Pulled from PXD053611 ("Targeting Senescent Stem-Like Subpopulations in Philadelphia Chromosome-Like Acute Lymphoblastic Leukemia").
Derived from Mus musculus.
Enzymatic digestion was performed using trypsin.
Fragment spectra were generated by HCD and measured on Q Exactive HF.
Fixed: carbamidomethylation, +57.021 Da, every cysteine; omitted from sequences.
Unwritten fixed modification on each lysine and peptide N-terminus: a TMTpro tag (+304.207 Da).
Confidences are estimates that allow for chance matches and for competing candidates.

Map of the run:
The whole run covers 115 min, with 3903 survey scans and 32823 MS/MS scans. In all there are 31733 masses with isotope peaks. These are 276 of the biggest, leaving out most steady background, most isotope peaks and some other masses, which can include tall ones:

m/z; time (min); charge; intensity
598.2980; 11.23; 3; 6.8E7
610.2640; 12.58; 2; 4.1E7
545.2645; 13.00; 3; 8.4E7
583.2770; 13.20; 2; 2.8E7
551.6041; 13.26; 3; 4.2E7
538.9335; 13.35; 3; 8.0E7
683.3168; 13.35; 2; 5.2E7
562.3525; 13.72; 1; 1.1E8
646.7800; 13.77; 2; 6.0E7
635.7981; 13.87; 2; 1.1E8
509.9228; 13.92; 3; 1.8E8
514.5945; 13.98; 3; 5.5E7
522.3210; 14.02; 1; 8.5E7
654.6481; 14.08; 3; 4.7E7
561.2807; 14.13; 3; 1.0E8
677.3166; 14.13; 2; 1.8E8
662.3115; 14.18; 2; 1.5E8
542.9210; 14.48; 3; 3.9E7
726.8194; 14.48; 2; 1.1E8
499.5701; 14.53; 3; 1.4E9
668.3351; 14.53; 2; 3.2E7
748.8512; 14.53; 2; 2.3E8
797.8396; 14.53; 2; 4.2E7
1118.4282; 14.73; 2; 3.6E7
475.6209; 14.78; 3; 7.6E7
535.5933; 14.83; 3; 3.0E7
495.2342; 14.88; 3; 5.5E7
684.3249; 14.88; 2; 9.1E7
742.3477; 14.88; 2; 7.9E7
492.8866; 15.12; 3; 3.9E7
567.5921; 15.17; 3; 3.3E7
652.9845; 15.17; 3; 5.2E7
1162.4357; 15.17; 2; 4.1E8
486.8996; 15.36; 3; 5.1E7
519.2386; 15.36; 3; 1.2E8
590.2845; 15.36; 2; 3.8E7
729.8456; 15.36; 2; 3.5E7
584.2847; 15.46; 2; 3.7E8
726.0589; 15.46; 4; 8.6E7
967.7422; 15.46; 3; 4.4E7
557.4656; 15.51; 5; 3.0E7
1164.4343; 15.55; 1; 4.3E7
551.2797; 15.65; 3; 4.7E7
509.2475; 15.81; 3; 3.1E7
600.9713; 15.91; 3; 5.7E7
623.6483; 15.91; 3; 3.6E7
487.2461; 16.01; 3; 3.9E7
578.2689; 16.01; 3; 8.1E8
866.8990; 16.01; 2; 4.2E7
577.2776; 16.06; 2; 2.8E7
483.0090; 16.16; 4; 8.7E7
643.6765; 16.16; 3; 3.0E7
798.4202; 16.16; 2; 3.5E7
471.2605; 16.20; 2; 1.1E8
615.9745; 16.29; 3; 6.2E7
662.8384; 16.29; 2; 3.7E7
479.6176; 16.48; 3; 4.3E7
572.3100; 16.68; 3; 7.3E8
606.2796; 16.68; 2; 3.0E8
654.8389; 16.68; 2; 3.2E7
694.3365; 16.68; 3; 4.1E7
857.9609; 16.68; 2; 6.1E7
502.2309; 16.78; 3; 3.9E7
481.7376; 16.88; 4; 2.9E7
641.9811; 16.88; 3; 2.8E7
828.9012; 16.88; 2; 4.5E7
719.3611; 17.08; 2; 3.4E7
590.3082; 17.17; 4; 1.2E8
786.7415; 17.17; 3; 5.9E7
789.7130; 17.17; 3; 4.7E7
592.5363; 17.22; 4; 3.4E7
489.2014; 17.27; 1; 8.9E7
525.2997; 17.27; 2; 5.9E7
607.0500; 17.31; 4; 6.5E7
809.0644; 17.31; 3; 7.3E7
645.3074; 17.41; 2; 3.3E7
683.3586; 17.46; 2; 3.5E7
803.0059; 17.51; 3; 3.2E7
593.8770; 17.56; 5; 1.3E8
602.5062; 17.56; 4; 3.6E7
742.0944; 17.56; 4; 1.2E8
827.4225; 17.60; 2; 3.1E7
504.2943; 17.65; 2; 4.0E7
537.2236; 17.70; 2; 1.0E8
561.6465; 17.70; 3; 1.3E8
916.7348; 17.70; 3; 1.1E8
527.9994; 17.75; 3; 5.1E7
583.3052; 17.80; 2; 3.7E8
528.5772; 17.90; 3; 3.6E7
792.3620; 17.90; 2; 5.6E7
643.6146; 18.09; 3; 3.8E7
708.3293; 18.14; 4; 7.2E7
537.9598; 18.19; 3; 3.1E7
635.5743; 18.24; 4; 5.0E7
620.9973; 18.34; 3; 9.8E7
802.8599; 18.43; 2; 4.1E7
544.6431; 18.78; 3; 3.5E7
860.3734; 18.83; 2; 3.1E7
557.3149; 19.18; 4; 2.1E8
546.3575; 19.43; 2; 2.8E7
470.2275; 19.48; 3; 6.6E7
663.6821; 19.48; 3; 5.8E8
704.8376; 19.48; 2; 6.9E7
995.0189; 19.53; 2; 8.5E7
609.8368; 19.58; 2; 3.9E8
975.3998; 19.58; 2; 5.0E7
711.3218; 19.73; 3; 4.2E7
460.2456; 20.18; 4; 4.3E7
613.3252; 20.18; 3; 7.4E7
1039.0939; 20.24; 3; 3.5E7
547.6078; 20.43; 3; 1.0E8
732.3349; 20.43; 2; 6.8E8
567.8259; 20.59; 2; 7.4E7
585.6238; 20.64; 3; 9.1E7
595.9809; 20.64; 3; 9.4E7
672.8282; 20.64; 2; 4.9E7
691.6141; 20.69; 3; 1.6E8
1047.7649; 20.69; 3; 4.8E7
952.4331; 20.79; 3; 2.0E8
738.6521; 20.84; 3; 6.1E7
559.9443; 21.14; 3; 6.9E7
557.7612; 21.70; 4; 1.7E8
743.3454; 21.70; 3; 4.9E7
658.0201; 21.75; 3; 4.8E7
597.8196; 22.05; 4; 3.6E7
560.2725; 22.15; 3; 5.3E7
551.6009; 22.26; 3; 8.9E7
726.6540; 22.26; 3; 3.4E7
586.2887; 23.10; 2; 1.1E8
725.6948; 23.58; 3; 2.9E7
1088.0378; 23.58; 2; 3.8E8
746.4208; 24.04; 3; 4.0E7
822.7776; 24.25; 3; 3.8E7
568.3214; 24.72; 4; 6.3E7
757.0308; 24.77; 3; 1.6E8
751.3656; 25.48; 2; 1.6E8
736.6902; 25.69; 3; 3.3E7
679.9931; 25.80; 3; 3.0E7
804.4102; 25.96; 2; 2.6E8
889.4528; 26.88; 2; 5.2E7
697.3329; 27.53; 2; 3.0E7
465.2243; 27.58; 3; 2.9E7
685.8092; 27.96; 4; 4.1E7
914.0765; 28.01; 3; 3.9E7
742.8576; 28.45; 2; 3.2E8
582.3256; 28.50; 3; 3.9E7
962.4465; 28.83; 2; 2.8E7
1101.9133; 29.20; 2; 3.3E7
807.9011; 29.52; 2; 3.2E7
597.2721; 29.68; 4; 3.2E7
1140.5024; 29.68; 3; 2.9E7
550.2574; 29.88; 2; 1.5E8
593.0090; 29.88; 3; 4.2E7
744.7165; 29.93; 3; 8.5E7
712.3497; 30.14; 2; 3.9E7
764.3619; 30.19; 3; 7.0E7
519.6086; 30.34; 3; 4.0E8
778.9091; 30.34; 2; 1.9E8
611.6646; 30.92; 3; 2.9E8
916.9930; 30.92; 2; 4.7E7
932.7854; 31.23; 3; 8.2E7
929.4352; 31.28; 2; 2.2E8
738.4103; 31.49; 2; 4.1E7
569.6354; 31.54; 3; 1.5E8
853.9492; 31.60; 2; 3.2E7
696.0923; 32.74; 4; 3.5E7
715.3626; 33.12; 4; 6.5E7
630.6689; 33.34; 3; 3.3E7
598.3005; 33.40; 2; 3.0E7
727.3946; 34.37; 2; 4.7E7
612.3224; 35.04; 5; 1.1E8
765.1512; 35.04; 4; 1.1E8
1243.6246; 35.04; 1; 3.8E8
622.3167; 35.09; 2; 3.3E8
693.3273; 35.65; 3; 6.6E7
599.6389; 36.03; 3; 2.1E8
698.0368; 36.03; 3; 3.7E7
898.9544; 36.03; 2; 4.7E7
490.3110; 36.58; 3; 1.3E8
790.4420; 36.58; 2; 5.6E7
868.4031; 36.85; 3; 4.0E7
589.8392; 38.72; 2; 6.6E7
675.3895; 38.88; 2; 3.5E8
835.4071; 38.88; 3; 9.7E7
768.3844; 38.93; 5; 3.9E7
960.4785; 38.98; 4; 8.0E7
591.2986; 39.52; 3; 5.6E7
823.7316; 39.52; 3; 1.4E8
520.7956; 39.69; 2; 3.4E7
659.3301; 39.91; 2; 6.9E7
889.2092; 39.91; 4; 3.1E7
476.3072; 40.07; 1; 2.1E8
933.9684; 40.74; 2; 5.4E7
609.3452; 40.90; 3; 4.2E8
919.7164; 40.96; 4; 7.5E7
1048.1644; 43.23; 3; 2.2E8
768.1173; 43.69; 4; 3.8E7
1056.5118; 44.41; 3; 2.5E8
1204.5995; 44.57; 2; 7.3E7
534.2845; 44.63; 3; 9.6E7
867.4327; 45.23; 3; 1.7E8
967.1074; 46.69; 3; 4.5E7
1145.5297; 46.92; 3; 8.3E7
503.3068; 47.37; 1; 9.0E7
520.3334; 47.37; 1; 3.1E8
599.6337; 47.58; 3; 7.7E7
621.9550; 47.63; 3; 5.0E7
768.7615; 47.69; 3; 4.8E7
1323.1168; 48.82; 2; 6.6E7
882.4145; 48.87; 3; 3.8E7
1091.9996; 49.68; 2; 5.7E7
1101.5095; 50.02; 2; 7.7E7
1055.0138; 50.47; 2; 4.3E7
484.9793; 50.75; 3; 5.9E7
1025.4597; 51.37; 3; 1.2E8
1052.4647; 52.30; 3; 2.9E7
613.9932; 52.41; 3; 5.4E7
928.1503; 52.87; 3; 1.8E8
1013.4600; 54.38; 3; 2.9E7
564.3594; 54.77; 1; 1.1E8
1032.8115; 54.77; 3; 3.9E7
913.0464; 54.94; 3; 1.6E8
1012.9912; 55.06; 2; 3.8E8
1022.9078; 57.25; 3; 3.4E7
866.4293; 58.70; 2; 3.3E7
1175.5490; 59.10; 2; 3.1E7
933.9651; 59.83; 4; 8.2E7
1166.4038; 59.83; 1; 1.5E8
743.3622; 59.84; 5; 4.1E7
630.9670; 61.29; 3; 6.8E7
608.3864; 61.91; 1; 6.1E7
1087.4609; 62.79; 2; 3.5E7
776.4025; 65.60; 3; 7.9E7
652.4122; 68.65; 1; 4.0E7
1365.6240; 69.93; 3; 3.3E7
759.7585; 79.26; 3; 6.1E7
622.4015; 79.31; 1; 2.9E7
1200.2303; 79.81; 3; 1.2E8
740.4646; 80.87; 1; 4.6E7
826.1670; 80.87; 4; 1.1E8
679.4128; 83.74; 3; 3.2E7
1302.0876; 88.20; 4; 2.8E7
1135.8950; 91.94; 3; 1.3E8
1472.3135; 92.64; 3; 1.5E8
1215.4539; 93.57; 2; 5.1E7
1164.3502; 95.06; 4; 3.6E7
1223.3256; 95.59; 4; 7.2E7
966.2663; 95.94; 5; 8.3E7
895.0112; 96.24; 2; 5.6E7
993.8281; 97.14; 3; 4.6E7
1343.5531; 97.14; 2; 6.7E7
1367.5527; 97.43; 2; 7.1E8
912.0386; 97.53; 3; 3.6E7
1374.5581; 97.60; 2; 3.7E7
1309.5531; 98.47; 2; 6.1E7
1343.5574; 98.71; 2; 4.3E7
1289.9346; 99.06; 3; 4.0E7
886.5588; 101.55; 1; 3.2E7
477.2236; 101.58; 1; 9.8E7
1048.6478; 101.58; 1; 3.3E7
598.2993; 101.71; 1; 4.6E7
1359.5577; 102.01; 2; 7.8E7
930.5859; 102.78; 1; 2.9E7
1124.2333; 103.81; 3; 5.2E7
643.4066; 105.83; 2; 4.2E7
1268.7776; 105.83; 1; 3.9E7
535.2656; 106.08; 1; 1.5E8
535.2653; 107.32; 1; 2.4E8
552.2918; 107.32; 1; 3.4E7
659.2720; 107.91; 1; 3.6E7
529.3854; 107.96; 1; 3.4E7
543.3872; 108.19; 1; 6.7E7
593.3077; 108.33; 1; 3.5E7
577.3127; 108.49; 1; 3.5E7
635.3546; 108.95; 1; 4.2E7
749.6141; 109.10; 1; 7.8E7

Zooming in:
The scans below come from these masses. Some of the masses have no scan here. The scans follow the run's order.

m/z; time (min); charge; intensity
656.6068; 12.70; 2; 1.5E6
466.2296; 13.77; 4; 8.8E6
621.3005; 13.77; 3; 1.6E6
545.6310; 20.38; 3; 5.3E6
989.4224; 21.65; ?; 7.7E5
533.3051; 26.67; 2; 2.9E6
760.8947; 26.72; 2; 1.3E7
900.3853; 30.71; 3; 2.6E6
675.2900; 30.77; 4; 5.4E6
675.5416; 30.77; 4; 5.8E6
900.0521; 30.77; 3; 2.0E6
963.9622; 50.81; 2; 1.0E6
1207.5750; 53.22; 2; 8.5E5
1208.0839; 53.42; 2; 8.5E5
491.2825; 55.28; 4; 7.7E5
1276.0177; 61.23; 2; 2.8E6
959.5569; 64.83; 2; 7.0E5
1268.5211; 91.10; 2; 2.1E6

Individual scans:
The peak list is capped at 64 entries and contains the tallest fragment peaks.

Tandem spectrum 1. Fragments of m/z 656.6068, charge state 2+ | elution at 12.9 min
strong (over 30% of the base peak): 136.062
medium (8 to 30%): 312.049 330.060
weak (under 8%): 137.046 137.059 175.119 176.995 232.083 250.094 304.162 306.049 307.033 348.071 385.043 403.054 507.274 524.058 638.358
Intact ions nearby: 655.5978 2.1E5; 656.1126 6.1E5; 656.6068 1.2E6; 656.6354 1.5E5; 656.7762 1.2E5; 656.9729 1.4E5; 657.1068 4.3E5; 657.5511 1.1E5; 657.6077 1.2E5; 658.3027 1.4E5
ID: unassigned

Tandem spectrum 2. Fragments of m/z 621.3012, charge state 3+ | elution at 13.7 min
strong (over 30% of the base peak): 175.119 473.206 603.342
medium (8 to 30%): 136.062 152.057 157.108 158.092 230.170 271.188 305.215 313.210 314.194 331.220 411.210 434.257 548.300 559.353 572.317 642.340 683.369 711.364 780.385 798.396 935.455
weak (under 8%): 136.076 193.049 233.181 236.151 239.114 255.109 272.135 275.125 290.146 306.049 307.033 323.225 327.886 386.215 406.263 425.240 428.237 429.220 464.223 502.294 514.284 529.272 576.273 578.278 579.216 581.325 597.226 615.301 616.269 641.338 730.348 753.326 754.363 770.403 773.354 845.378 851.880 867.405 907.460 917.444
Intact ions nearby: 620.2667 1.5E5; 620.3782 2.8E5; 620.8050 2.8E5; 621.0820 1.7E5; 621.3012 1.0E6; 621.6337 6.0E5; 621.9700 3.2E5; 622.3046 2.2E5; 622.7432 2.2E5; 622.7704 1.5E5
ID: ENYSHHTQDDRR
Probability correct: 99%
Fragment matches: {"imm Y": 136.076, "y1-H2O": 157.108, "y1-NH3": 158.092, "y1": 175.119, "internal HT": 239.114, "y4-H2O++": 272.135, "internal HH": 275.125, "intact tag": 305.215, "y2-H2O": 313.210, "y2-NH3": 314.194, "y2": 331.220, "a1": 406.263, "y3-H2O": 428.237, "y3-NH3": 429.220, "b1": 434.257, "y7++": 464.223, "b2": 548.300, "y9++": 576.273, "b7-H2O++": 578.278, "prec-H2O+++": 615.301, "a3": 683.369, "b3": 711.364, "a4": 770.403, "y6-NH3": 773.354, "b4-H2O": 780.385, "b4": 798.396, "a5": 907.460, "b5-H2O": 917.444, "b5": 935.455}

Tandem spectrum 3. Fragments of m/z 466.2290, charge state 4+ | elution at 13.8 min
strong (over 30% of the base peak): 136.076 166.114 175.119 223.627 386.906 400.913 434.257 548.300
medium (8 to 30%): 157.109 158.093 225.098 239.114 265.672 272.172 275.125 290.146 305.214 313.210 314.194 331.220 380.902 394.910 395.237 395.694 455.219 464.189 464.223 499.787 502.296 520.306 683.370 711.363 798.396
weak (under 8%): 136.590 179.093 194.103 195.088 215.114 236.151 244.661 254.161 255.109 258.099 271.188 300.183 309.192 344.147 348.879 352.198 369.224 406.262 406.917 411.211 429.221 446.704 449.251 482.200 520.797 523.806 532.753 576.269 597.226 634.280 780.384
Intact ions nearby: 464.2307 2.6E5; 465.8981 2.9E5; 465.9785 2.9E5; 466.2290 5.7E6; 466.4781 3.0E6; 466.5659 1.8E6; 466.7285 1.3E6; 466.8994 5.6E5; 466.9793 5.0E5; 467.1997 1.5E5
The same neutral mass as scan 2, in a different charge state and at about the same time. Shared peaks include scan 2's b1, b2, b3, b4, y1, y2, y7++ and y9++.
ID: ENYSHHTQDDRR
Probability correct: 99%
Fragment matches: {"imm Y": 136.076, "y1-H2O": 157.109, "y1-NH3": 158.093, "y2++": 166.114, "y1": 175.119, "y3-NH3++": 215.114, "y3++": 223.627, "internal SH": 225.098, "internal HT": 239.114, "internal HH": 275.125, "intact tag": 305.214, "y2-H2O": 313.210, "y2-NH3": 314.194, "y2": 331.220, "y6++": 395.694, "a1": 406.262, "y3-NH3": 429.221, "b1": 434.257, "y7-H2O++": 455.219, "y7++": 464.223, "internal HTQD": 482.200, "a2": 520.306, "y8++": 532.753, "b2": 548.300, "y9++": 576.269, "a3": 683.370, "b3": 711.363, "b4-H2O": 780.384, "b4": 798.396}

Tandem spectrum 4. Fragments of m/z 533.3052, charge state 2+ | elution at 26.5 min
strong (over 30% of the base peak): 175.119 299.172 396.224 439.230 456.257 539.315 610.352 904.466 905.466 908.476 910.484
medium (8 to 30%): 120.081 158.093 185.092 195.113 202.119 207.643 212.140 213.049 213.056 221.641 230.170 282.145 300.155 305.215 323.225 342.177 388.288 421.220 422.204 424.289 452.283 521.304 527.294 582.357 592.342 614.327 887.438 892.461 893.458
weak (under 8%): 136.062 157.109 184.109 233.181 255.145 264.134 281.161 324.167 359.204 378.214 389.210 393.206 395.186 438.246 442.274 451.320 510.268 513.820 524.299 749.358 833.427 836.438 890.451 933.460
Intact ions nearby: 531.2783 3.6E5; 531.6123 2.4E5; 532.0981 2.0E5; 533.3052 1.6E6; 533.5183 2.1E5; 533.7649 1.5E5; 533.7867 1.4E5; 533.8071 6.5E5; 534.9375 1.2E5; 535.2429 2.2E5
ID: FSAPPSR
Probability correct: 95%
Fragment matches: {"imm F": 120.081, "y1-H2O": 157.109, "y1-NH3": 158.093, "y1": 175.119, "internal PS": 185.092, "internal PP": 195.113, "y5-H2O++": 255.145, "internal PPS-H2O": 264.134, "internal PPS": 282.145, "intact tag": 305.215, "y3-NH3": 342.177, "y3": 359.204, "a1": 424.289, "y4-H2O": 438.246, "y4-NH3": 439.230, "b1": 452.283, "y4": 456.257, "y5-NH3": 510.268, "b2-H2O": 521.304, "prec-H2O++": 524.299, "y5": 527.294, "b2": 539.315, "a3": 582.357, "b3-H2O": 592.342, "b3": 610.352, "y6": 614.327}

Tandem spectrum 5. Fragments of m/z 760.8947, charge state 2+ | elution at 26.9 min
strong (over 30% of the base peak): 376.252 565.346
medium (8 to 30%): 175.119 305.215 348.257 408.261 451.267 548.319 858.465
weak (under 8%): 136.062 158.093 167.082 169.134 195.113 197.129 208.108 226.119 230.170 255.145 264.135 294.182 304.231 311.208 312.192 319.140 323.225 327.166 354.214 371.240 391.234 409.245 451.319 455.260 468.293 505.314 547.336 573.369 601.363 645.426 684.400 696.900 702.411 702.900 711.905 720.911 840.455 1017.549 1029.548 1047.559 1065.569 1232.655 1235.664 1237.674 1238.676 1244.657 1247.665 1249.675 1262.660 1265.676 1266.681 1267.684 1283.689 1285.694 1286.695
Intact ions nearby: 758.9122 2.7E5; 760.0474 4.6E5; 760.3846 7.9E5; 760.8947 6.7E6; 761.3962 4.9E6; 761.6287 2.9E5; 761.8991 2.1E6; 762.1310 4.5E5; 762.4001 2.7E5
ID: APQTSS[Phospho]PPPVR
Probability correct: 90%
Alternative assignments: APQTS[Phospho]SPPPVR, 5%
The site of the modification is ambiguous.
Fragment matches (first sequence): {"y1-NH3": 158.093, "internal PV-CO": 169.134, "y1": 175.119, "internal PP": 195.113, "internal PV": 197.129, "internal PQ": 226.119, "internal PPV": 294.182, "intact tag": 305.215, "internal PQT": 327.166, "a1": 348.257, "y3-NH3": 354.214, "y3": 371.240, "b1": 376.252, "internal PPPV": 391.234, "y4-NH3": 451.267, "y4": 468.293, "y5-NH3": 548.319, "y5": 565.346, "a3": 573.369, "b3": 601.363, "b4-H2O": 684.400, "b4": 702.411, "prec-H3PO4++": 711.905, "b6-H3PO4": 858.465, "y10-H3PO4": 1047.559}

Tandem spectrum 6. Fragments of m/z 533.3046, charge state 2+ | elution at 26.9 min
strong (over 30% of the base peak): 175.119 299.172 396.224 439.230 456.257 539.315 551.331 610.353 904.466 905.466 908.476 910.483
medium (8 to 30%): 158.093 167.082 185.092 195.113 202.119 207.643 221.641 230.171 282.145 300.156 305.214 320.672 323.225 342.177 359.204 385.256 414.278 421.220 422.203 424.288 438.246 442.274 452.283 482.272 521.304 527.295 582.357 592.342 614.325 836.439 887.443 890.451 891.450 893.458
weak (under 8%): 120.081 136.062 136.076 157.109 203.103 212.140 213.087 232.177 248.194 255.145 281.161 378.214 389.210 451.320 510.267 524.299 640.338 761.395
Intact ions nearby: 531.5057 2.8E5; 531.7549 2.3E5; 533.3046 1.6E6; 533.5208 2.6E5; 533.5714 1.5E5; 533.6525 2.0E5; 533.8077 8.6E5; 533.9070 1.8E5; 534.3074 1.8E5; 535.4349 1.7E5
The same precursor as scan 4 and at about the same time. Recurring here: that scan's b1, b2, b3, y1, y3, y4, y5 and y6.
ID: FSAPPSR
Probability correct: 98%
Fragment matches: {"imm F": 120.081, "y1-H2O": 157.109, "y1-NH3": 158.093, "internal PS-H2O": 167.082, "y1": 175.119, "internal PS": 185.092, "internal PP": 195.113, "y5-H2O++": 255.145, "internal PPS": 282.145, "intact tag": 305.214, "y3-NH3": 342.177, "y3": 359.204, "a1": 424.288, "y4-H2O": 438.246, "y4-NH3": 439.230, "b1": 452.283, "y4": 456.257, "y5-NH3": 510.267, "b2-H2O": 521.304, "prec-H2O++": 524.299, "y5": 527.295, "b2": 539.315, "a3": 582.357, "b3-H2O": 592.342, "b3": 610.353, "y6": 614.325}

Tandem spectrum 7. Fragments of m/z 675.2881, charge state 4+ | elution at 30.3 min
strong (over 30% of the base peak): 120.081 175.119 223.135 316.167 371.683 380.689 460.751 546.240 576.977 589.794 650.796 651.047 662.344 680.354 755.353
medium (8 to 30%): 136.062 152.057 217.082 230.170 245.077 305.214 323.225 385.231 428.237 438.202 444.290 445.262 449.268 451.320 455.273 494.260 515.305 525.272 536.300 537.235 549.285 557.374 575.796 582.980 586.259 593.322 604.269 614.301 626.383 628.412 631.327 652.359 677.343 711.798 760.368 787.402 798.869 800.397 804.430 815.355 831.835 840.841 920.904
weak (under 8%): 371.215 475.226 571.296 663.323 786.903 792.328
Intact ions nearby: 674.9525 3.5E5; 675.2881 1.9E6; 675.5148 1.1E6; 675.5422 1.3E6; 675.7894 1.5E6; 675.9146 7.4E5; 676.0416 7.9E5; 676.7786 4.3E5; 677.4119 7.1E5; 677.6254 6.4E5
ID: RIACDEEFS[Phospho]DSEDEGEGGRR
Probability correct: 85%
Alternative assignments: RIACDEEFSDS[Phospho]EDEGEGGRR, 10%
The site of the modification is ambiguous.
Fragment matches (first sequence): {"imm F": 120.081, "y1": 175.119, "internal SE": 217.082, "y4++": 223.135, "internal DE": 245.077, "intact tag": 305.214, "y6++": 316.167, "b3++": 323.225, "y3-NH3": 371.215, "y7-H2O++": 371.683, "y7++": 380.689, "y4-NH3": 428.237, "y8++": 438.202, "y4": 445.262, "b5++": 460.751, "b6++": 525.272, "y10-H2O++": 537.235, "y10++": 546.240, "b2-NH3": 557.374, "b7++": 589.794, "y6-NH3": 614.301, "b3-NH3": 628.412, "y6": 631.327, "prec-H3PO4++++": 650.796, "prec-H3PO4++++ isotope": 651.047, "b8++": 663.323, "y13-H3PO4++": 711.798, "b10-H3PO4++": 755.353, "y7": 760.368, "b11-H3PO4++": 798.869, "y15-H3PO4++": 840.841, "b13-H3PO4++": 920.904}

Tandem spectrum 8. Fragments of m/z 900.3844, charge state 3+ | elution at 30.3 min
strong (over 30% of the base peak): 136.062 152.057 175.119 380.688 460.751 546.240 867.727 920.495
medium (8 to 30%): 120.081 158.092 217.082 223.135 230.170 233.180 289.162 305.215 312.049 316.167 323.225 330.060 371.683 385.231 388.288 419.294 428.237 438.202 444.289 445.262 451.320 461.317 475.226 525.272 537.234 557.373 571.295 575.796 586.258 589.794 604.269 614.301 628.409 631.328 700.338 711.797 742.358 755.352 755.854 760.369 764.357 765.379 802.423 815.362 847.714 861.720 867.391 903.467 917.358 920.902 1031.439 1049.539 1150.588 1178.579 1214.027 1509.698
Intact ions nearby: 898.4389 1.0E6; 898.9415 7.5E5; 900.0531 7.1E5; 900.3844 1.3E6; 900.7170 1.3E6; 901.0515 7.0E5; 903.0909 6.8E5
ID: RIACDEEFS[Phospho]DSEDEGEGGRR with an M+1 precursor
Probability correct: 55%
Alternative assignments: RIACDEEFSDS[Phospho]EDEGEGGRR with an M+1 precursor, 40%
The site of the modification is ambiguous.
Fragment matches (first sequence): {"imm F": 120.081, "y1-NH3": 158.092, "y1": 175.119, "internal SE": 217.082, "y4++": 223.135, "intact tag": 305.215, "y6++": 316.167, "b3++": 323.225, "y7-H2O++": 371.683, "y7++": 380.688, "y4-NH3": 428.237, "y8++": 438.202, "y4": 445.262, "b5++": 460.751, "b1": 461.317, "b6++": 525.272, "y10-H2O++": 537.234, "y10++": 546.240, "b2-NH3": 557.373, "b7++": 589.794, "y6-NH3": 614.301, "b3-NH3": 628.409, "y6": 631.328, "y13-H3PO4++": 711.797, "y7-H2O": 742.358, "b10-H3PO4++": 755.352, "b10-H3PO4++ isotope": 755.854, "y7": 760.369, "prec-H3PO4+++": 867.391, "prec-H3PO4+++ isotope": 867.727, "b5-NH3": 903.467, "b5": 920.495, "b13-H3PO4++": 920.902, "b6": 1049.539, "a7": 1150.588, "b7": 1178.579, "b10-H3PO4": 1509.698}

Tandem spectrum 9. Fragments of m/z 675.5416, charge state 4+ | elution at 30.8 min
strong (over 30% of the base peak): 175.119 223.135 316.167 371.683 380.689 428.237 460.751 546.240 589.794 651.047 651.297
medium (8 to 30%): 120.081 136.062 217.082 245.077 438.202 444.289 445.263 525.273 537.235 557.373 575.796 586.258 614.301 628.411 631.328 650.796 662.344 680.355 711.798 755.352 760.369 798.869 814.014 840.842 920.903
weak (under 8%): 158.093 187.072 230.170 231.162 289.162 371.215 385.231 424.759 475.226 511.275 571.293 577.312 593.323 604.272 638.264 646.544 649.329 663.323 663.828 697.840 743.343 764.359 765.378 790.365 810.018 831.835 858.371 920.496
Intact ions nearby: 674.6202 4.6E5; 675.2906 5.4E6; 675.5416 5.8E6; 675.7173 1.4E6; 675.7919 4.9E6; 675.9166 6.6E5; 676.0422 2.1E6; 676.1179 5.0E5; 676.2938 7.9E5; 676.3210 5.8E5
ID: RIACDEEFS[Phospho]DSEDEGEGGRR with an M+1 precursor
Probability correct: 75%
Alternative assignments: RIACDEEFSDS[Phospho]EDEGEGGRR with an M+1 precursor, 20%
The site of the modification is ambiguous.
Fragment matches (first sequence): {"imm F": 120.081, "y1-NH3": 158.093, "y1": 175.119, "internal EG": 187.072, "internal SE": 217.082, "y4++": 223.135, "b1++": 231.162, "internal DE": 245.077, "y6++": 316.167, "y3-NH3": 371.215, "y7-H2O++": 371.683, "y7++": 380.689, "y4-NH3": 428.237, "y8++": 438.202, "y4": 445.263, "b5++": 460.751, "b6++": 525.273, "y10-H2O++": 537.235, "y10++": 546.240, "b2-NH3": 557.373, "b7++": 589.794, "y6-NH3": 614.301, "b3-NH3": 628.411, "y6": 631.328, "y12-H3PO4++": 638.264, "prec-H3PO4++++": 650.796, "prec-H3PO4++++ isotope": 651.047, "prec-H3PO4++++ 2nd isotope": 651.297, "b8++": 663.323, "b8++ isotope": 663.828, "b9-H3PO4++": 697.840, "y13-H3PO4++": 711.798, "y7-NH3": 743.343, "b10-H3PO4++": 755.352, "y7": 760.369, "b11-H3PO4++": 798.869, "y15-H3PO4++": 840.842, "y8-NH3": 858.371, "b5": 920.496, "b13-H3PO4++": 920.903}

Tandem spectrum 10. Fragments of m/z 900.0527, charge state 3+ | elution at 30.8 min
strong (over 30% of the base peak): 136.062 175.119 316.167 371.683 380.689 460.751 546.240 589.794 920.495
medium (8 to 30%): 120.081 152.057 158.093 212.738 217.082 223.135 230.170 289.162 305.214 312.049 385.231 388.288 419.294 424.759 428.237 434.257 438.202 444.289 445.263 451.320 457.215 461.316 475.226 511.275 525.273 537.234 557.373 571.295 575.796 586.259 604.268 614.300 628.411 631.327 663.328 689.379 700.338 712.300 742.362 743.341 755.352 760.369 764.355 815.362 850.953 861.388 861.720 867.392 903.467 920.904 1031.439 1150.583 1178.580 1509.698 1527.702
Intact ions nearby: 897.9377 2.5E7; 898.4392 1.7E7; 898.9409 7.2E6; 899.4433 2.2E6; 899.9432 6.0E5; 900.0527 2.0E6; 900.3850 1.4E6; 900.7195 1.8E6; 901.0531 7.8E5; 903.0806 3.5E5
Same neutral mass as scan 7, at another charge. A modification may sit on another residue here, which would move the fragments between the two sites. Shared peaks include scan 7's y1, y4, y4++, y6, y6++, y7, y7++ and y8++.
ID: RIACDEEFSDS[Phospho]EDEGEGGRR
Probability correct: 85%
Alternative assignments: RIACDEEFS[Phospho]DSEDEGEGGRR, 10%
The site of the modification is ambiguous.
Fragment matches (first sequence): {"imm F": 120.081, "y1-NH3": 158.093, "y1": 175.119, "y4++": 223.135, "intact tag": 305.214, "y6++": 316.167, "y7-H2O++": 371.683, "y7++": 380.689, "y4-NH3": 428.237, "y8++": 438.202, "y4": 445.263, "b5++": 460.751, "b1": 461.316, "b6++": 525.273, "y10-H3PO4++": 537.234, "b2-NH3": 557.373, "b7++": 589.794, "y6-NH3": 614.300, "b3-NH3": 628.411, "y6": 631.327, "b8++": 663.328, "y7-H2O": 742.362, "y7-NH3": 743.341, "b10-H2O++": 755.352, "y7": 760.369, "b10++": 764.355, "prec-H3PO4+++": 867.392, "b5-NH3": 903.467, "b5": 920.495, "b13-H3PO4++": 920.904, "a7": 1150.583, "b7": 1178.580, "b10-H2O": 1509.698, "b10": 1527.702}

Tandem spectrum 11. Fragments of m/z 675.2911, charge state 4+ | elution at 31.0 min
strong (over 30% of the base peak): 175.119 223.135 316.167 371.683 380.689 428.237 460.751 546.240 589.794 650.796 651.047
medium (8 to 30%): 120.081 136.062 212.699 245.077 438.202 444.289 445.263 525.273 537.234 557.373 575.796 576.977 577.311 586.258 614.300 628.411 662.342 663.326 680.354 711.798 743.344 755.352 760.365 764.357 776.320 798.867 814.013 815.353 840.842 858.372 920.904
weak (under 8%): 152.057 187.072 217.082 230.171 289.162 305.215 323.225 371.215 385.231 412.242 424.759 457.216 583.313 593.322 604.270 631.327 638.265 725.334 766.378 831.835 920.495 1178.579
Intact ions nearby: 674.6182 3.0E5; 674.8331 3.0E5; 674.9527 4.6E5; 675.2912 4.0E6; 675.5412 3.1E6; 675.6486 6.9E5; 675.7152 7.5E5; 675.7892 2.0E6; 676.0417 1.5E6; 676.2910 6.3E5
Same neutral mass as scan 10, in a different charge state and at about the same time. A modification may sit on another residue here, which would move the fragments between the two sites. The peaks in common include scan 10's y1, y4, y4++, y6, y6++, y7, y7++ and y8++.
ID: RIACDEEFS[Phospho]DSEDEGEGGRR
Probability correct: 50%
Alternative assignments: RIACDEEFSDS[Phospho]EDEGEGGRR, 45%
The site of the modification is ambiguous.
Fragment matches (first sequence): {"imm F": 120.081, "y1": 175.119, "internal EG": 187.072, "internal SE": 217.082, "y4++": 223.135, "internal DE": 245.077, "intact tag": 305.215, "y6++": 316.167, "b3++": 323.225, "y3-NH3": 371.215, "y7-H2O++": 371.683, "y7++": 380.689, "y4-NH3": 428.237, "y8++": 438.202, "y4": 445.263, "b5++": 460.751, "b6++": 525.273, "y10-H2O++": 537.234, "y10++": 546.240, "b2-NH3": 557.373, "b7++": 589.794, "y6-NH3": 614.300, "b3-NH3": 628.411, "y6": 631.327, "y12-H3PO4++": 638.265, "prec-H3PO4++++": 650.796, "prec-H3PO4++++ isotope": 651.047, "b8++": 663.326, "y13-H3PO4++": 711.798, "y7-NH3": 743.344, "b10-H3PO4++": 755.352, "y7": 760.365, "y14-H3PO4++": 776.320, "b11-H3PO4++": 798.867, "y15-H3PO4++": 840.842, "y8-NH3": 858.372, "b5": 920.495, "b13-H3PO4++": 920.904, "b7": 1178.579}

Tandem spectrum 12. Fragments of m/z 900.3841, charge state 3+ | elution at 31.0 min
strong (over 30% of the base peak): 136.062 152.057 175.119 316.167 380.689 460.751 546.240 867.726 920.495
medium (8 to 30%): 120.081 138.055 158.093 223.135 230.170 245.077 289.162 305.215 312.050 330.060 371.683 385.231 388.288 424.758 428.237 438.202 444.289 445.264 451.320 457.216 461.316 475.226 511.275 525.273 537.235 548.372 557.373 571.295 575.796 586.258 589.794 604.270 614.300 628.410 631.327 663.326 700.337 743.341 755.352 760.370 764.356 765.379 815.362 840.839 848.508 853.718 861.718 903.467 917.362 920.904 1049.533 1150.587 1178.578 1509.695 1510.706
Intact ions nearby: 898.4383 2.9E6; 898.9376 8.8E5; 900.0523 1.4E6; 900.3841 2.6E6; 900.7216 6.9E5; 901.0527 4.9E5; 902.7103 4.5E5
ID: RIACDEEFS[Phospho]DSEDEGEGGRR with an M+1 precursor
Probability correct: 60%
Alternative assignments: RIACDEEFSDS[Phospho]EDEGEGGRR with an M+1 precursor, 35%
The site of the modification is ambiguous.
Fragment matches (first sequence): {"imm F": 120.081, "y1-NH3": 158.093, "y1": 175.119, "y4++": 223.135, "internal DE": 245.077, "intact tag": 305.215, "y6++": 316.167, "y7-H2O++": 371.683, "y7++": 380.689, "y4-NH3": 428.237, "y8++": 438.202, "y4": 445.264, "b5++": 460.751, "b1": 461.316, "b6++": 525.273, "y10-H2O++": 537.235, "y10++": 546.240, "b2-NH3": 557.373, "b7++": 589.794, "y6-NH3": 614.300, "b3-NH3": 628.410, "y6": 631.327, "b8++": 663.326, "y7-NH3": 743.341, "b10-H3PO4++": 755.352, "y7": 760.370, "y15-H3PO4++": 840.839, "b5-NH3": 903.467, "b5": 920.495, "b13-H3PO4++": 920.904, "b6": 1049.533, "a7": 1150.587, "b7": 1178.578, "b10-H3PO4": 1509.695, "b10-H3PO4 isotope": 1510.706}

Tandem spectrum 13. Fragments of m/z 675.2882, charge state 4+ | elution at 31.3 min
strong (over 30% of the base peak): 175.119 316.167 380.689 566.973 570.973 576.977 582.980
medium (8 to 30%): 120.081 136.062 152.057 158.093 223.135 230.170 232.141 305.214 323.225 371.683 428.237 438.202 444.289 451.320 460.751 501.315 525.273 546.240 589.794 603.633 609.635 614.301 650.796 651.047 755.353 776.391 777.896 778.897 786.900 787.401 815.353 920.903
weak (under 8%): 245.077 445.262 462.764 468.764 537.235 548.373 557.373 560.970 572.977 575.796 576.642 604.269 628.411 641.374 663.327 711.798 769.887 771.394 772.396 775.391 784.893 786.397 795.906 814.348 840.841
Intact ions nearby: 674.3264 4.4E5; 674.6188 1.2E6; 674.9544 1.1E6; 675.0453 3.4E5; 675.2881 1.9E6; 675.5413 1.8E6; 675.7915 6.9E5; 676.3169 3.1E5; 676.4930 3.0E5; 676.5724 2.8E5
Same precursor as scan 7. Shared peaks include that scan's b8++, y1, y4, y4++, y6++, y7++, y8++ and y10++.
ID: RIACDEEFS[Phospho]DSEDEGEGGRR
Probability correct: 90%
Alternative assignments: RIACDEEFSDS[Phospho]EDEGEGGRR, 10%
The site of the modification is ambiguous.
Fragment matches (first sequence): {"imm F": 120.081, "y1-NH3": 158.093, "y1": 175.119, "y4++": 223.135, "internal DE": 245.077, "intact tag": 305.214, "y6++": 316.167, "b3++": 323.225, "y7-H2O++": 371.683, "y7++": 380.689, "y4-NH3": 428.237, "y8++": 438.202, "y4": 445.262, "b5++": 460.751, "b6++": 525.273, "y10-H2O++": 537.235, "y10++": 546.240, "b2-NH3": 557.373, "b7++": 589.794, "y6-NH3": 614.301, "b3-NH3": 628.411, "prec-H3PO4++++": 650.796, "prec-H3PO4++++ isotope": 651.047, "b8++": 663.327, "y13-H3PO4++": 711.798, "b10-H3PO4++": 755.353, "y15-H3PO4++": 840.841, "b13-H3PO4++": 920.903}

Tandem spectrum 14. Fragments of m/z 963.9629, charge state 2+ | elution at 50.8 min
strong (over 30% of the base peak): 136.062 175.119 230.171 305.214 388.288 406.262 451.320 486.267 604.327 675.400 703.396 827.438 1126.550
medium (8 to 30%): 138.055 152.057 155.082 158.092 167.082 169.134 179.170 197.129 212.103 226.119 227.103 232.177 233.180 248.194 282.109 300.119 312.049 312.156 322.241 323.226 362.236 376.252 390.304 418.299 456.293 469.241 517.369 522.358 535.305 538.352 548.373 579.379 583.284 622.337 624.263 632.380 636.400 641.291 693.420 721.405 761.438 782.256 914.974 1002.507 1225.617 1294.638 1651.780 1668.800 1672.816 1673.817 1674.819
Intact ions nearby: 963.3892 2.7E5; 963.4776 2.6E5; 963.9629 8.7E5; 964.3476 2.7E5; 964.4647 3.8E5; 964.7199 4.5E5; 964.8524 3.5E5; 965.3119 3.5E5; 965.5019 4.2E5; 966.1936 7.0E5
ID: TES[Phospho]VPSDINNPVDR
Probability correct: 95%
Fragment matches: {"y1-NH3": 158.092, "y1": 175.119, "internal PSD-H2O": 282.109, "internal PSD": 300.119, "intact tag": 305.214, "internal PVD": 312.156, "b1": 406.262, "y4-NH3": 469.241, "y4": 486.267, "b2": 535.305, "y5-NH3": 583.284, "b3-H3PO4": 604.327, "internal PSDINN": 641.291, "b4-H3PO4": 703.396, "y7": 827.438, "prec-H3PO4++": 914.974, "b7-H3PO4": 1002.507, "y10": 1126.550, "y11": 1225.617, "y12-H3PO4": 1294.638}

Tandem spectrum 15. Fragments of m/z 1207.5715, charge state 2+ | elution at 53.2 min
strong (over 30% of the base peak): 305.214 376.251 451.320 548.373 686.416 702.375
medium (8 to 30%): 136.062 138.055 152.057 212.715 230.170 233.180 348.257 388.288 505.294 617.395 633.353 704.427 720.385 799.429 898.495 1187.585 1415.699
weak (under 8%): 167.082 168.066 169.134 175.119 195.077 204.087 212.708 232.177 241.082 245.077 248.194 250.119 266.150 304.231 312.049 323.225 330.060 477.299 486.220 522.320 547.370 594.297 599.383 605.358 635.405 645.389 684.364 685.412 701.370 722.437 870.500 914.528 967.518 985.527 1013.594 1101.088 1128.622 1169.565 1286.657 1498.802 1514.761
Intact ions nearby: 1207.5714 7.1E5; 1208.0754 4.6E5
ID: AEQS[Phospho]PVSSDVEVSS[Phospho]PK
Probability correct: 50%
Alternative assignments: AEQS[Phospho]PVSSDVEVS[Phospho]SPK, 20%; AEQSPVS[Phospho]SDVEVSS[Phospho]PK, 10%; AEQSPVSS[Phospho]DVEVSS[Phospho]PK, 5%
The site of the modification is ambiguous.
Fragment matches (first sequence): {"intact tag": 305.214, "a1": 348.257, "b1": 376.251, "y1": 451.320, "a2": 477.299, "internal PVSSD": 486.220, "b2": 505.294, "y2": 548.373, "a3": 605.358, "y3-H3PO4": 617.395, "b3": 633.353, "b4-H3PO4": 702.375, "y4-H3PO4": 704.427, "b5-H3PO4": 799.429, "b6-H3PO4": 898.495, "b7-H3PO4": 985.527, "b9-H3PO4": 1187.585, "b10-H3PO4": 1286.657, "b11-H3PO4": 1415.699, "b12-H3PO4": 1514.761}

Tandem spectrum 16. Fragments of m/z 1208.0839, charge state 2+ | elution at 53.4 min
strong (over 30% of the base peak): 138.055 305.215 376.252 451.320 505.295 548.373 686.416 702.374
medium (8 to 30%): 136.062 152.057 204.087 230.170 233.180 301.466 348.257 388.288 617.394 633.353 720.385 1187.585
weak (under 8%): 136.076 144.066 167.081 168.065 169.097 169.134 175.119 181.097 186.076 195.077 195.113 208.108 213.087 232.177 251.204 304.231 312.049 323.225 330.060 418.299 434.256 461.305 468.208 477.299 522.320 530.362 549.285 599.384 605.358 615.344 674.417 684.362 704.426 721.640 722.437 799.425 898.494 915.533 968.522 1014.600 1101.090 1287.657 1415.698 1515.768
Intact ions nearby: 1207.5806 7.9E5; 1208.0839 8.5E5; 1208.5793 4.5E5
ID: AEQS[Phospho]PVSSDVEVSS[Phospho]PK with an M+1 precursor
Probability correct: 55%
Alternative assignments: AEQSPVS[Phospho]SDVEVSS[Phospho]PK with an M+1 precursor, 10%; AEQSPVSS[Phospho]DVEVSS[Phospho]PK with an M+1 precursor, 5%
The site of the modification is ambiguous.
Fragment matches (first sequence): {"intact tag": 305.215, "a1": 348.257, "b1": 376.252, "y1": 451.320, "a2": 477.299, "b2": 505.295, "y2-H2O": 530.362, "y2": 548.373, "a3": 605.358, "b3-H2O": 615.344, "y3-H3PO4": 617.394, "b3": 633.353, "b4-H3PO4": 702.374, "y4-H3PO4": 704.426, "b5-H3PO4": 799.425, "b6-H3PO4": 898.494, "b9-H3PO4": 1187.585, "b11-H3PO4": 1415.698}

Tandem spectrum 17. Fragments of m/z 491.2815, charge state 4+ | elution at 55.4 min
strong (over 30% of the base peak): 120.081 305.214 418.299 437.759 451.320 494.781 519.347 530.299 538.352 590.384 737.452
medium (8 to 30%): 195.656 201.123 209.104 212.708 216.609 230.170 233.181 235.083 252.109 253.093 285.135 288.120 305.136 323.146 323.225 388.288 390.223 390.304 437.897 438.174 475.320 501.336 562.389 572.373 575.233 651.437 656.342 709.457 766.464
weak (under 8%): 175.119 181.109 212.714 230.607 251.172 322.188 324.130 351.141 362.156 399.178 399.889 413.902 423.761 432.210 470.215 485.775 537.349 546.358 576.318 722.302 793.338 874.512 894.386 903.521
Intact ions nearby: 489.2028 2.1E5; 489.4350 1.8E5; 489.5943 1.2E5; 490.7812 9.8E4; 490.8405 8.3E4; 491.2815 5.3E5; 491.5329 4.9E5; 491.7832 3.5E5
ID: ITAFHNAHDLSK
Probability correct: 99%
Fragment matches: {"imm F": 120.081, "internal AH-CO": 181.109, "internal LS": 201.123, "internal AH": 209.104, "internal HN": 252.109, "internal HD": 253.093, "internal FH": 285.135, "intact tag": 305.214, "internal HNA": 323.146, "internal AHD": 324.130, "a1": 390.304, "internal FHN": 399.178, "b1": 418.299, "b5++": 437.759, "b9+++": 437.897, "internal NAHD": 438.174, "y1": 451.320, "internal AFHN": 470.215, "b6-H2O++": 485.775, "b6++": 494.781, "b2-H2O": 501.336, "b2": 519.347, "b7++": 530.299, "y2": 538.352, "a3": 562.389, "b3-H2O": 572.373, "b3": 590.384, "y3": 651.437, "b9++": 656.342, "a4": 709.457, "b4": 737.452, "y4": 766.464, "b5": 874.512, "y5": 903.521}

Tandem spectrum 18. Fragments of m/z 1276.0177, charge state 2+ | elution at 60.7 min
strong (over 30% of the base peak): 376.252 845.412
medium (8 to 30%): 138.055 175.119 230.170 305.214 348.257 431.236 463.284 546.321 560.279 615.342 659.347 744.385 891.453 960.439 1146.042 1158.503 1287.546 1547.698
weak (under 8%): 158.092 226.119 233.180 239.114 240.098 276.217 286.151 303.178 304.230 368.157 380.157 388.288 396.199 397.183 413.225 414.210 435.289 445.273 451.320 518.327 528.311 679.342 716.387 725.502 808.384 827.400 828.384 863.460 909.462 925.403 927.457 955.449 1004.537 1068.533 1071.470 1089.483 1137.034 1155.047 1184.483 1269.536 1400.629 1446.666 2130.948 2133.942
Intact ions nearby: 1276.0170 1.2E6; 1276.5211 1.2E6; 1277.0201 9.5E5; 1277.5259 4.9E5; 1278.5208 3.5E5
ID: ASM[Oxidation]S[Phospho]EFLES[Phospho]EDGEVEQQR
Probability correct: 95%
Fragment matches: {"y1-NH3": 158.092, "y1": 175.119, "y2-NH3": 286.151, "y2": 303.178, "intact tag": 305.214, "a1": 348.257, "b1": 376.252, "y3-H2O": 413.225, "y3-NH3": 414.210, "y3": 431.236, "a2": 435.289, "b2-H2O": 445.273, "b2": 463.284, "b3-CH4SO": 546.321, "y4": 560.279, "y5": 659.347, "b4-H3PO4": 679.342, "b5-H3PO4": 808.384, "y7-H2O": 827.400, "y7-NH3": 828.384, "y7": 845.412, "b6-H3PO4": 955.449, "y8": 960.439, "b7-H3PO4": 1068.533, "y9-H2O": 1071.470, "y9": 1089.483, "y10-H3PO4": 1158.503, "y11-H3PO4": 1287.546, "y12-H3PO4": 1400.629, "y13-H3PO4": 1547.698}

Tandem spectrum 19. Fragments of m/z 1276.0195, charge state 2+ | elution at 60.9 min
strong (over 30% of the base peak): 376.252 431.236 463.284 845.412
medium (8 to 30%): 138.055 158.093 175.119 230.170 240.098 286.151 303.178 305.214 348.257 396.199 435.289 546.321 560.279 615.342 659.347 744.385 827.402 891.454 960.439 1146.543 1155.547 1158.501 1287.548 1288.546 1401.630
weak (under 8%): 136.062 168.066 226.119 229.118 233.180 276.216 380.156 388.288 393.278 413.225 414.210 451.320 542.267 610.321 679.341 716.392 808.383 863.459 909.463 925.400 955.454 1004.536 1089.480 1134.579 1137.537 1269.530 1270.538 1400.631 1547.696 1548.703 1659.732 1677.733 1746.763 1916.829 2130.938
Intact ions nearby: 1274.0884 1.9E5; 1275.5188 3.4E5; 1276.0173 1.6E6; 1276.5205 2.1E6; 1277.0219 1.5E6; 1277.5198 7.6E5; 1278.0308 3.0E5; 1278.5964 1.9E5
Same precursor as scan 18 and at about the same time. The peaks in common include scan 18's y1, y2, y3, y4, y5, y7, y8 and y9.
ID: ASM[Oxidation]S[Phospho]EFLES[Phospho]EDGEVEQQR
Probability correct: 99%
Fragment matches: {"y1-NH3": 158.093, "y1": 175.119, "internal EV": 229.118, "y2-NH3": 286.151, "y2": 303.178, "intact tag": 305.214, "a1": 348.257, "b1": 376.252, "y3-H2O": 413.225, "y3-NH3": 414.210, "y3": 431.236, "a2": 435.289, "b2": 463.284, "y4-H2O": 542.267, "b3-CH4SO": 546.321, "y4": 560.279, "b3": 610.321, "y5": 659.347, "b4-H3PO4": 679.341, "b5-H3PO4": 808.383, "y7-H2O": 827.402, "y7": 845.412, "b6-H3PO4": 955.454, "y8": 960.439, "y9": 1089.480, "y10-H3PO4": 1158.501, "y11-H3PO4": 1287.548, "y11-H3PO4 isotope": 1288.546, "y12-H3PO4": 1400.631, "y12-H3PO4 isotope": 1401.630, "y13-H3PO4": 1547.696, "y13-H3PO4 isotope": 1548.703}

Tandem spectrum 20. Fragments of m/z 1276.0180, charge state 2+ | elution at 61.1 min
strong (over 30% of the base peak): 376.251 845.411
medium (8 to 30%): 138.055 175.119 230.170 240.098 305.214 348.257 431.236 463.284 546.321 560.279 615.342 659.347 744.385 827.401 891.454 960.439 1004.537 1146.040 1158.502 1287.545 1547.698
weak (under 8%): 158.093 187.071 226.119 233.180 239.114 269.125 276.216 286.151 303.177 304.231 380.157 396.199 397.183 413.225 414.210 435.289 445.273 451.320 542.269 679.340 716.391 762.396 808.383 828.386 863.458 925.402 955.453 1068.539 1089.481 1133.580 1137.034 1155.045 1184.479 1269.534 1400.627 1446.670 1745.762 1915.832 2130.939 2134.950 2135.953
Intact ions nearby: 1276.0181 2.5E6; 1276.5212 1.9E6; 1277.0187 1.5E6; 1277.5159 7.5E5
Same precursor as scan 18 and at about the same time. Shared peaks include that scan's y1, y2, y3, y4, y5, y7, y8 and y9.
ID: ASM[Oxidation]S[Phospho]EFLES[Phospho]EDGEVEQQR
Probability correct: 95%
Fragment matches: {"y1-NH3": 158.093, "y1": 175.119, "internal GE": 187.071, "y2-NH3": 286.151, "y2": 303.177, "intact tag": 305.214, "a1": 348.257, "b1": 376.251, "y3-H2O": 413.225, "y3-NH3": 414.210, "y3": 431.236, "a2": 435.289, "b2-H2O": 445.273, "b2": 463.284, "y4-H2O": 542.269, "b3-CH4SO": 546.321, "y4": 560.279, "y5": 659.347, "b4-H3PO4": 679.340, "b5-H3PO4": 808.383, "y7-H2O": 827.401, "y7-NH3": 828.386, "y7": 845.411, "b6-H3PO4": 955.453, "y8": 960.439, "b7-H3PO4": 1068.539, "y9": 1089.481, "y10-H3PO4": 1158.502, "y11-H3PO4": 1287.545, "y12-H3PO4": 1400.627, "y13-H3PO4": 1547.698}

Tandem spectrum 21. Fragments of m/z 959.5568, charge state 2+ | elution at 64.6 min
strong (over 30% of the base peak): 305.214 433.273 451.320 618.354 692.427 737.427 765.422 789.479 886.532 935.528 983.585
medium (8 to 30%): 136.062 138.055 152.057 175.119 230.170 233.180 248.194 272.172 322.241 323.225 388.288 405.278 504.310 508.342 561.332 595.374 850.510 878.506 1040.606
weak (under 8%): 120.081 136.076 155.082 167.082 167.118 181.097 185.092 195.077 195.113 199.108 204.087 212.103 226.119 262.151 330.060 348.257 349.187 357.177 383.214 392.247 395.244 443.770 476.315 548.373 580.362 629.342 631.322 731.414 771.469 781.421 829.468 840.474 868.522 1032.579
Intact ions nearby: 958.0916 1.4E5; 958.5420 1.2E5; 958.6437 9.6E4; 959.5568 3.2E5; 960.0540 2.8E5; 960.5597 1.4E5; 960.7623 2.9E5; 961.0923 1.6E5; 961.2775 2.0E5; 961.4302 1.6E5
ID: QAGGFLGPPPPSGK
Probability correct: 99%
Fragment matches: {"imm F": 120.081, "internal GP": 155.082, "internal PS-H2O": 167.082, "internal PP-CO": 167.118, "internal PS": 185.092, "internal PP": 195.113, "intact tag": 305.214, "internal GPPP": 349.187, "a1": 405.278, "b1": 433.273, "y1": 451.320, "a2": 476.315, "b2": 504.310, "y2": 508.342, "b3": 561.332, "y3": 595.374, "b4": 618.354, "y4": 692.427, "a5": 737.427, "b5": 765.422, "y5-H2O": 771.469, "y5": 789.479, "a6": 850.510, "y6-H2O": 868.522, "b6": 878.506, "y6": 886.532, "b7": 935.528, "y7": 983.585, "b8": 1032.579, "y8": 1040.606}

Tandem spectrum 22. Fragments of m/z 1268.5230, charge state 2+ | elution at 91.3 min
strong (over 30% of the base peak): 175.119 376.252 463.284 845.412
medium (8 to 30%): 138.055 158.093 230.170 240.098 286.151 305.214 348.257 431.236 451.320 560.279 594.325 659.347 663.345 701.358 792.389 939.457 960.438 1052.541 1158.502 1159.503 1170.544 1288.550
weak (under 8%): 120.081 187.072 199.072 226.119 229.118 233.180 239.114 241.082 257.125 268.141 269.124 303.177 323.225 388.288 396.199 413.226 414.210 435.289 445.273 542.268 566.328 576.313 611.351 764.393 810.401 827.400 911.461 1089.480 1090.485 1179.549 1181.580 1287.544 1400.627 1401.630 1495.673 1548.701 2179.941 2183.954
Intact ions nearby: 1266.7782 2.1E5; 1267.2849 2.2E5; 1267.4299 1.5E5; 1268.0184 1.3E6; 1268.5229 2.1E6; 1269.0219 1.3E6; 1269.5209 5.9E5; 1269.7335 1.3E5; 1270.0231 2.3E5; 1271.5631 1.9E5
ID: ASMS[Phospho]EFLES[Phospho]EDGEVEQQR with an M+1 precursor
Probability correct: 99%
Fragment matches: {"imm F": 120.081, "y1-NH3": 158.093, "y1": 175.119, "internal GE": 187.072, "internal EV": 229.118, "internal QQ": 257.125, "y2-NH3": 286.151, "y2": 303.177, "intact tag": 305.214, "a1": 348.257, "b1": 376.252, "y3-H2O": 413.226, "y3-NH3": 414.210, "y3": 431.236, "a2": 435.289, "b2-H2O": 445.273, "b2": 463.284, "y4-H2O": 542.268, "y4": 560.279, "a3": 566.328, "b3-H2O": 576.313, "b3": 594.325, "y5": 659.347, "b4-H3PO4": 663.345, "b5-H3PO4": 792.389, "y7-H2O": 827.400, "y7": 845.412, "b6-H3PO4": 939.457, "y8": 960.438, "b7-H3PO4": 1052.541, "y9": 1089.480, "y9 isotope": 1090.485, "y10-H3PO4": 1158.502, "y10-H3PO4 isotope": 1159.503, "b8-H3PO4": 1181.580, "y11-H3PO4": 1287.544, "y11-H3PO4 isotope": 1288.550, "y12-H3PO4": 1400.627, "y12-H3PO4 isotope": 1401.630}

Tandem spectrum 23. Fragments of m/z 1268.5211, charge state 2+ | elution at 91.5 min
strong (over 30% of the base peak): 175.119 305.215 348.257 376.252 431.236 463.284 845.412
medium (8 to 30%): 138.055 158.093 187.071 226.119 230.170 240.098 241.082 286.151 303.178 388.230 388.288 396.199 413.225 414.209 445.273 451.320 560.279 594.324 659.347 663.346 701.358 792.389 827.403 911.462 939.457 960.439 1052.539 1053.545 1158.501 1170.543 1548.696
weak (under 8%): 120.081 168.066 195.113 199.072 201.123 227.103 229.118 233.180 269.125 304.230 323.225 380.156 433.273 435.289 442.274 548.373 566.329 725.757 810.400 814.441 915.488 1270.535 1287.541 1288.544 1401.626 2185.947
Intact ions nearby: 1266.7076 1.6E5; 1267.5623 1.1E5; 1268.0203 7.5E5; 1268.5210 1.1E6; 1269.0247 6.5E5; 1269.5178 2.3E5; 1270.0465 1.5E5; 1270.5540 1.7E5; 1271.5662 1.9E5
ID: ASMS[Phospho]EFLES[Phospho]EDGEVEQQR with an M+1 precursor
Probability correct: 99%
Fragment matches: {"imm F": 120.081, "y1-NH3": 158.093, "y1": 175.119, "internal GE": 187.071, "internal EV-CO": 201.123, "internal EV": 229.118, "y2-NH3": 286.151, "y2": 303.178, "intact tag": 305.215, "a1": 348.257, "b1": 376.252, "y3-H2O": 413.225, "y3-NH3": 414.209, "y3": 431.236, "a2": 435.289, "b2-H2O": 445.273, "b2": 463.284, "y4": 560.279, "a3": 566.329, "b3": 594.324, "y5": 659.347, "b4-H3PO4": 663.346, "b5-H3PO4": 792.389, "y7-H2O": 827.403, "y7": 845.412, "b6-H3PO4": 939.457, "y8": 960.439, "b7-H3PO4": 1052.539, "b7-H3PO4 isotope": 1053.545, "y10-H3PO4": 1158.501, "y11-H3PO4": 1287.541, "y11-H3PO4 isotope": 1288.544}

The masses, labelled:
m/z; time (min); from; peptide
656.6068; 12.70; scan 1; not assigned
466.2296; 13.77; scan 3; ENYSHHTQDDRR
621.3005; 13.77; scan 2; ENYSHHTQDDRR
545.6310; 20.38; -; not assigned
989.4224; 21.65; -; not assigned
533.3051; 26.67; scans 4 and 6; FSAPPSR
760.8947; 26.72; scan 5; APQTSS[Phospho]PPPVR (site uncertain)
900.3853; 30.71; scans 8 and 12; RIACDEEFS[Phospho]DSEDEGEGGRR with an M+1 precursor (site uncertain)
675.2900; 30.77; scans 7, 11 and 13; RIACDEEFS[Phospho]DSEDEGEGGRR (site uncertain)
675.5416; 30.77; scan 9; RIACDEEFS[Phospho]DSEDEGEGGRR with an M+1 precursor (site uncertain)
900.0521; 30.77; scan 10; RIACDEEFSDS[Phospho]EDEGEGGRR (site uncertain)
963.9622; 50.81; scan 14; TES[Phospho]VPSDINNPVDR
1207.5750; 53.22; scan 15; AEQS[Phospho]PVSSDVEVSS[Phospho]PK (site uncertain)
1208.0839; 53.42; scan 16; AEQS[Phospho]PVSSDVEVSS[Phospho]PK with an M+1 precursor (uncertain)
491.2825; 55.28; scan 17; ITAFHNAHDLSK
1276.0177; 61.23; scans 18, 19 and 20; ASM[Oxidation]S[Phospho]EFLES[Phospho]EDGEVEQQR
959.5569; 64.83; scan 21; QAGGFLGPPPPSGK
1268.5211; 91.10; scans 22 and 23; ASMS[Phospho]EFLES[Phospho]EDGEVEQQR with an M+1 precursor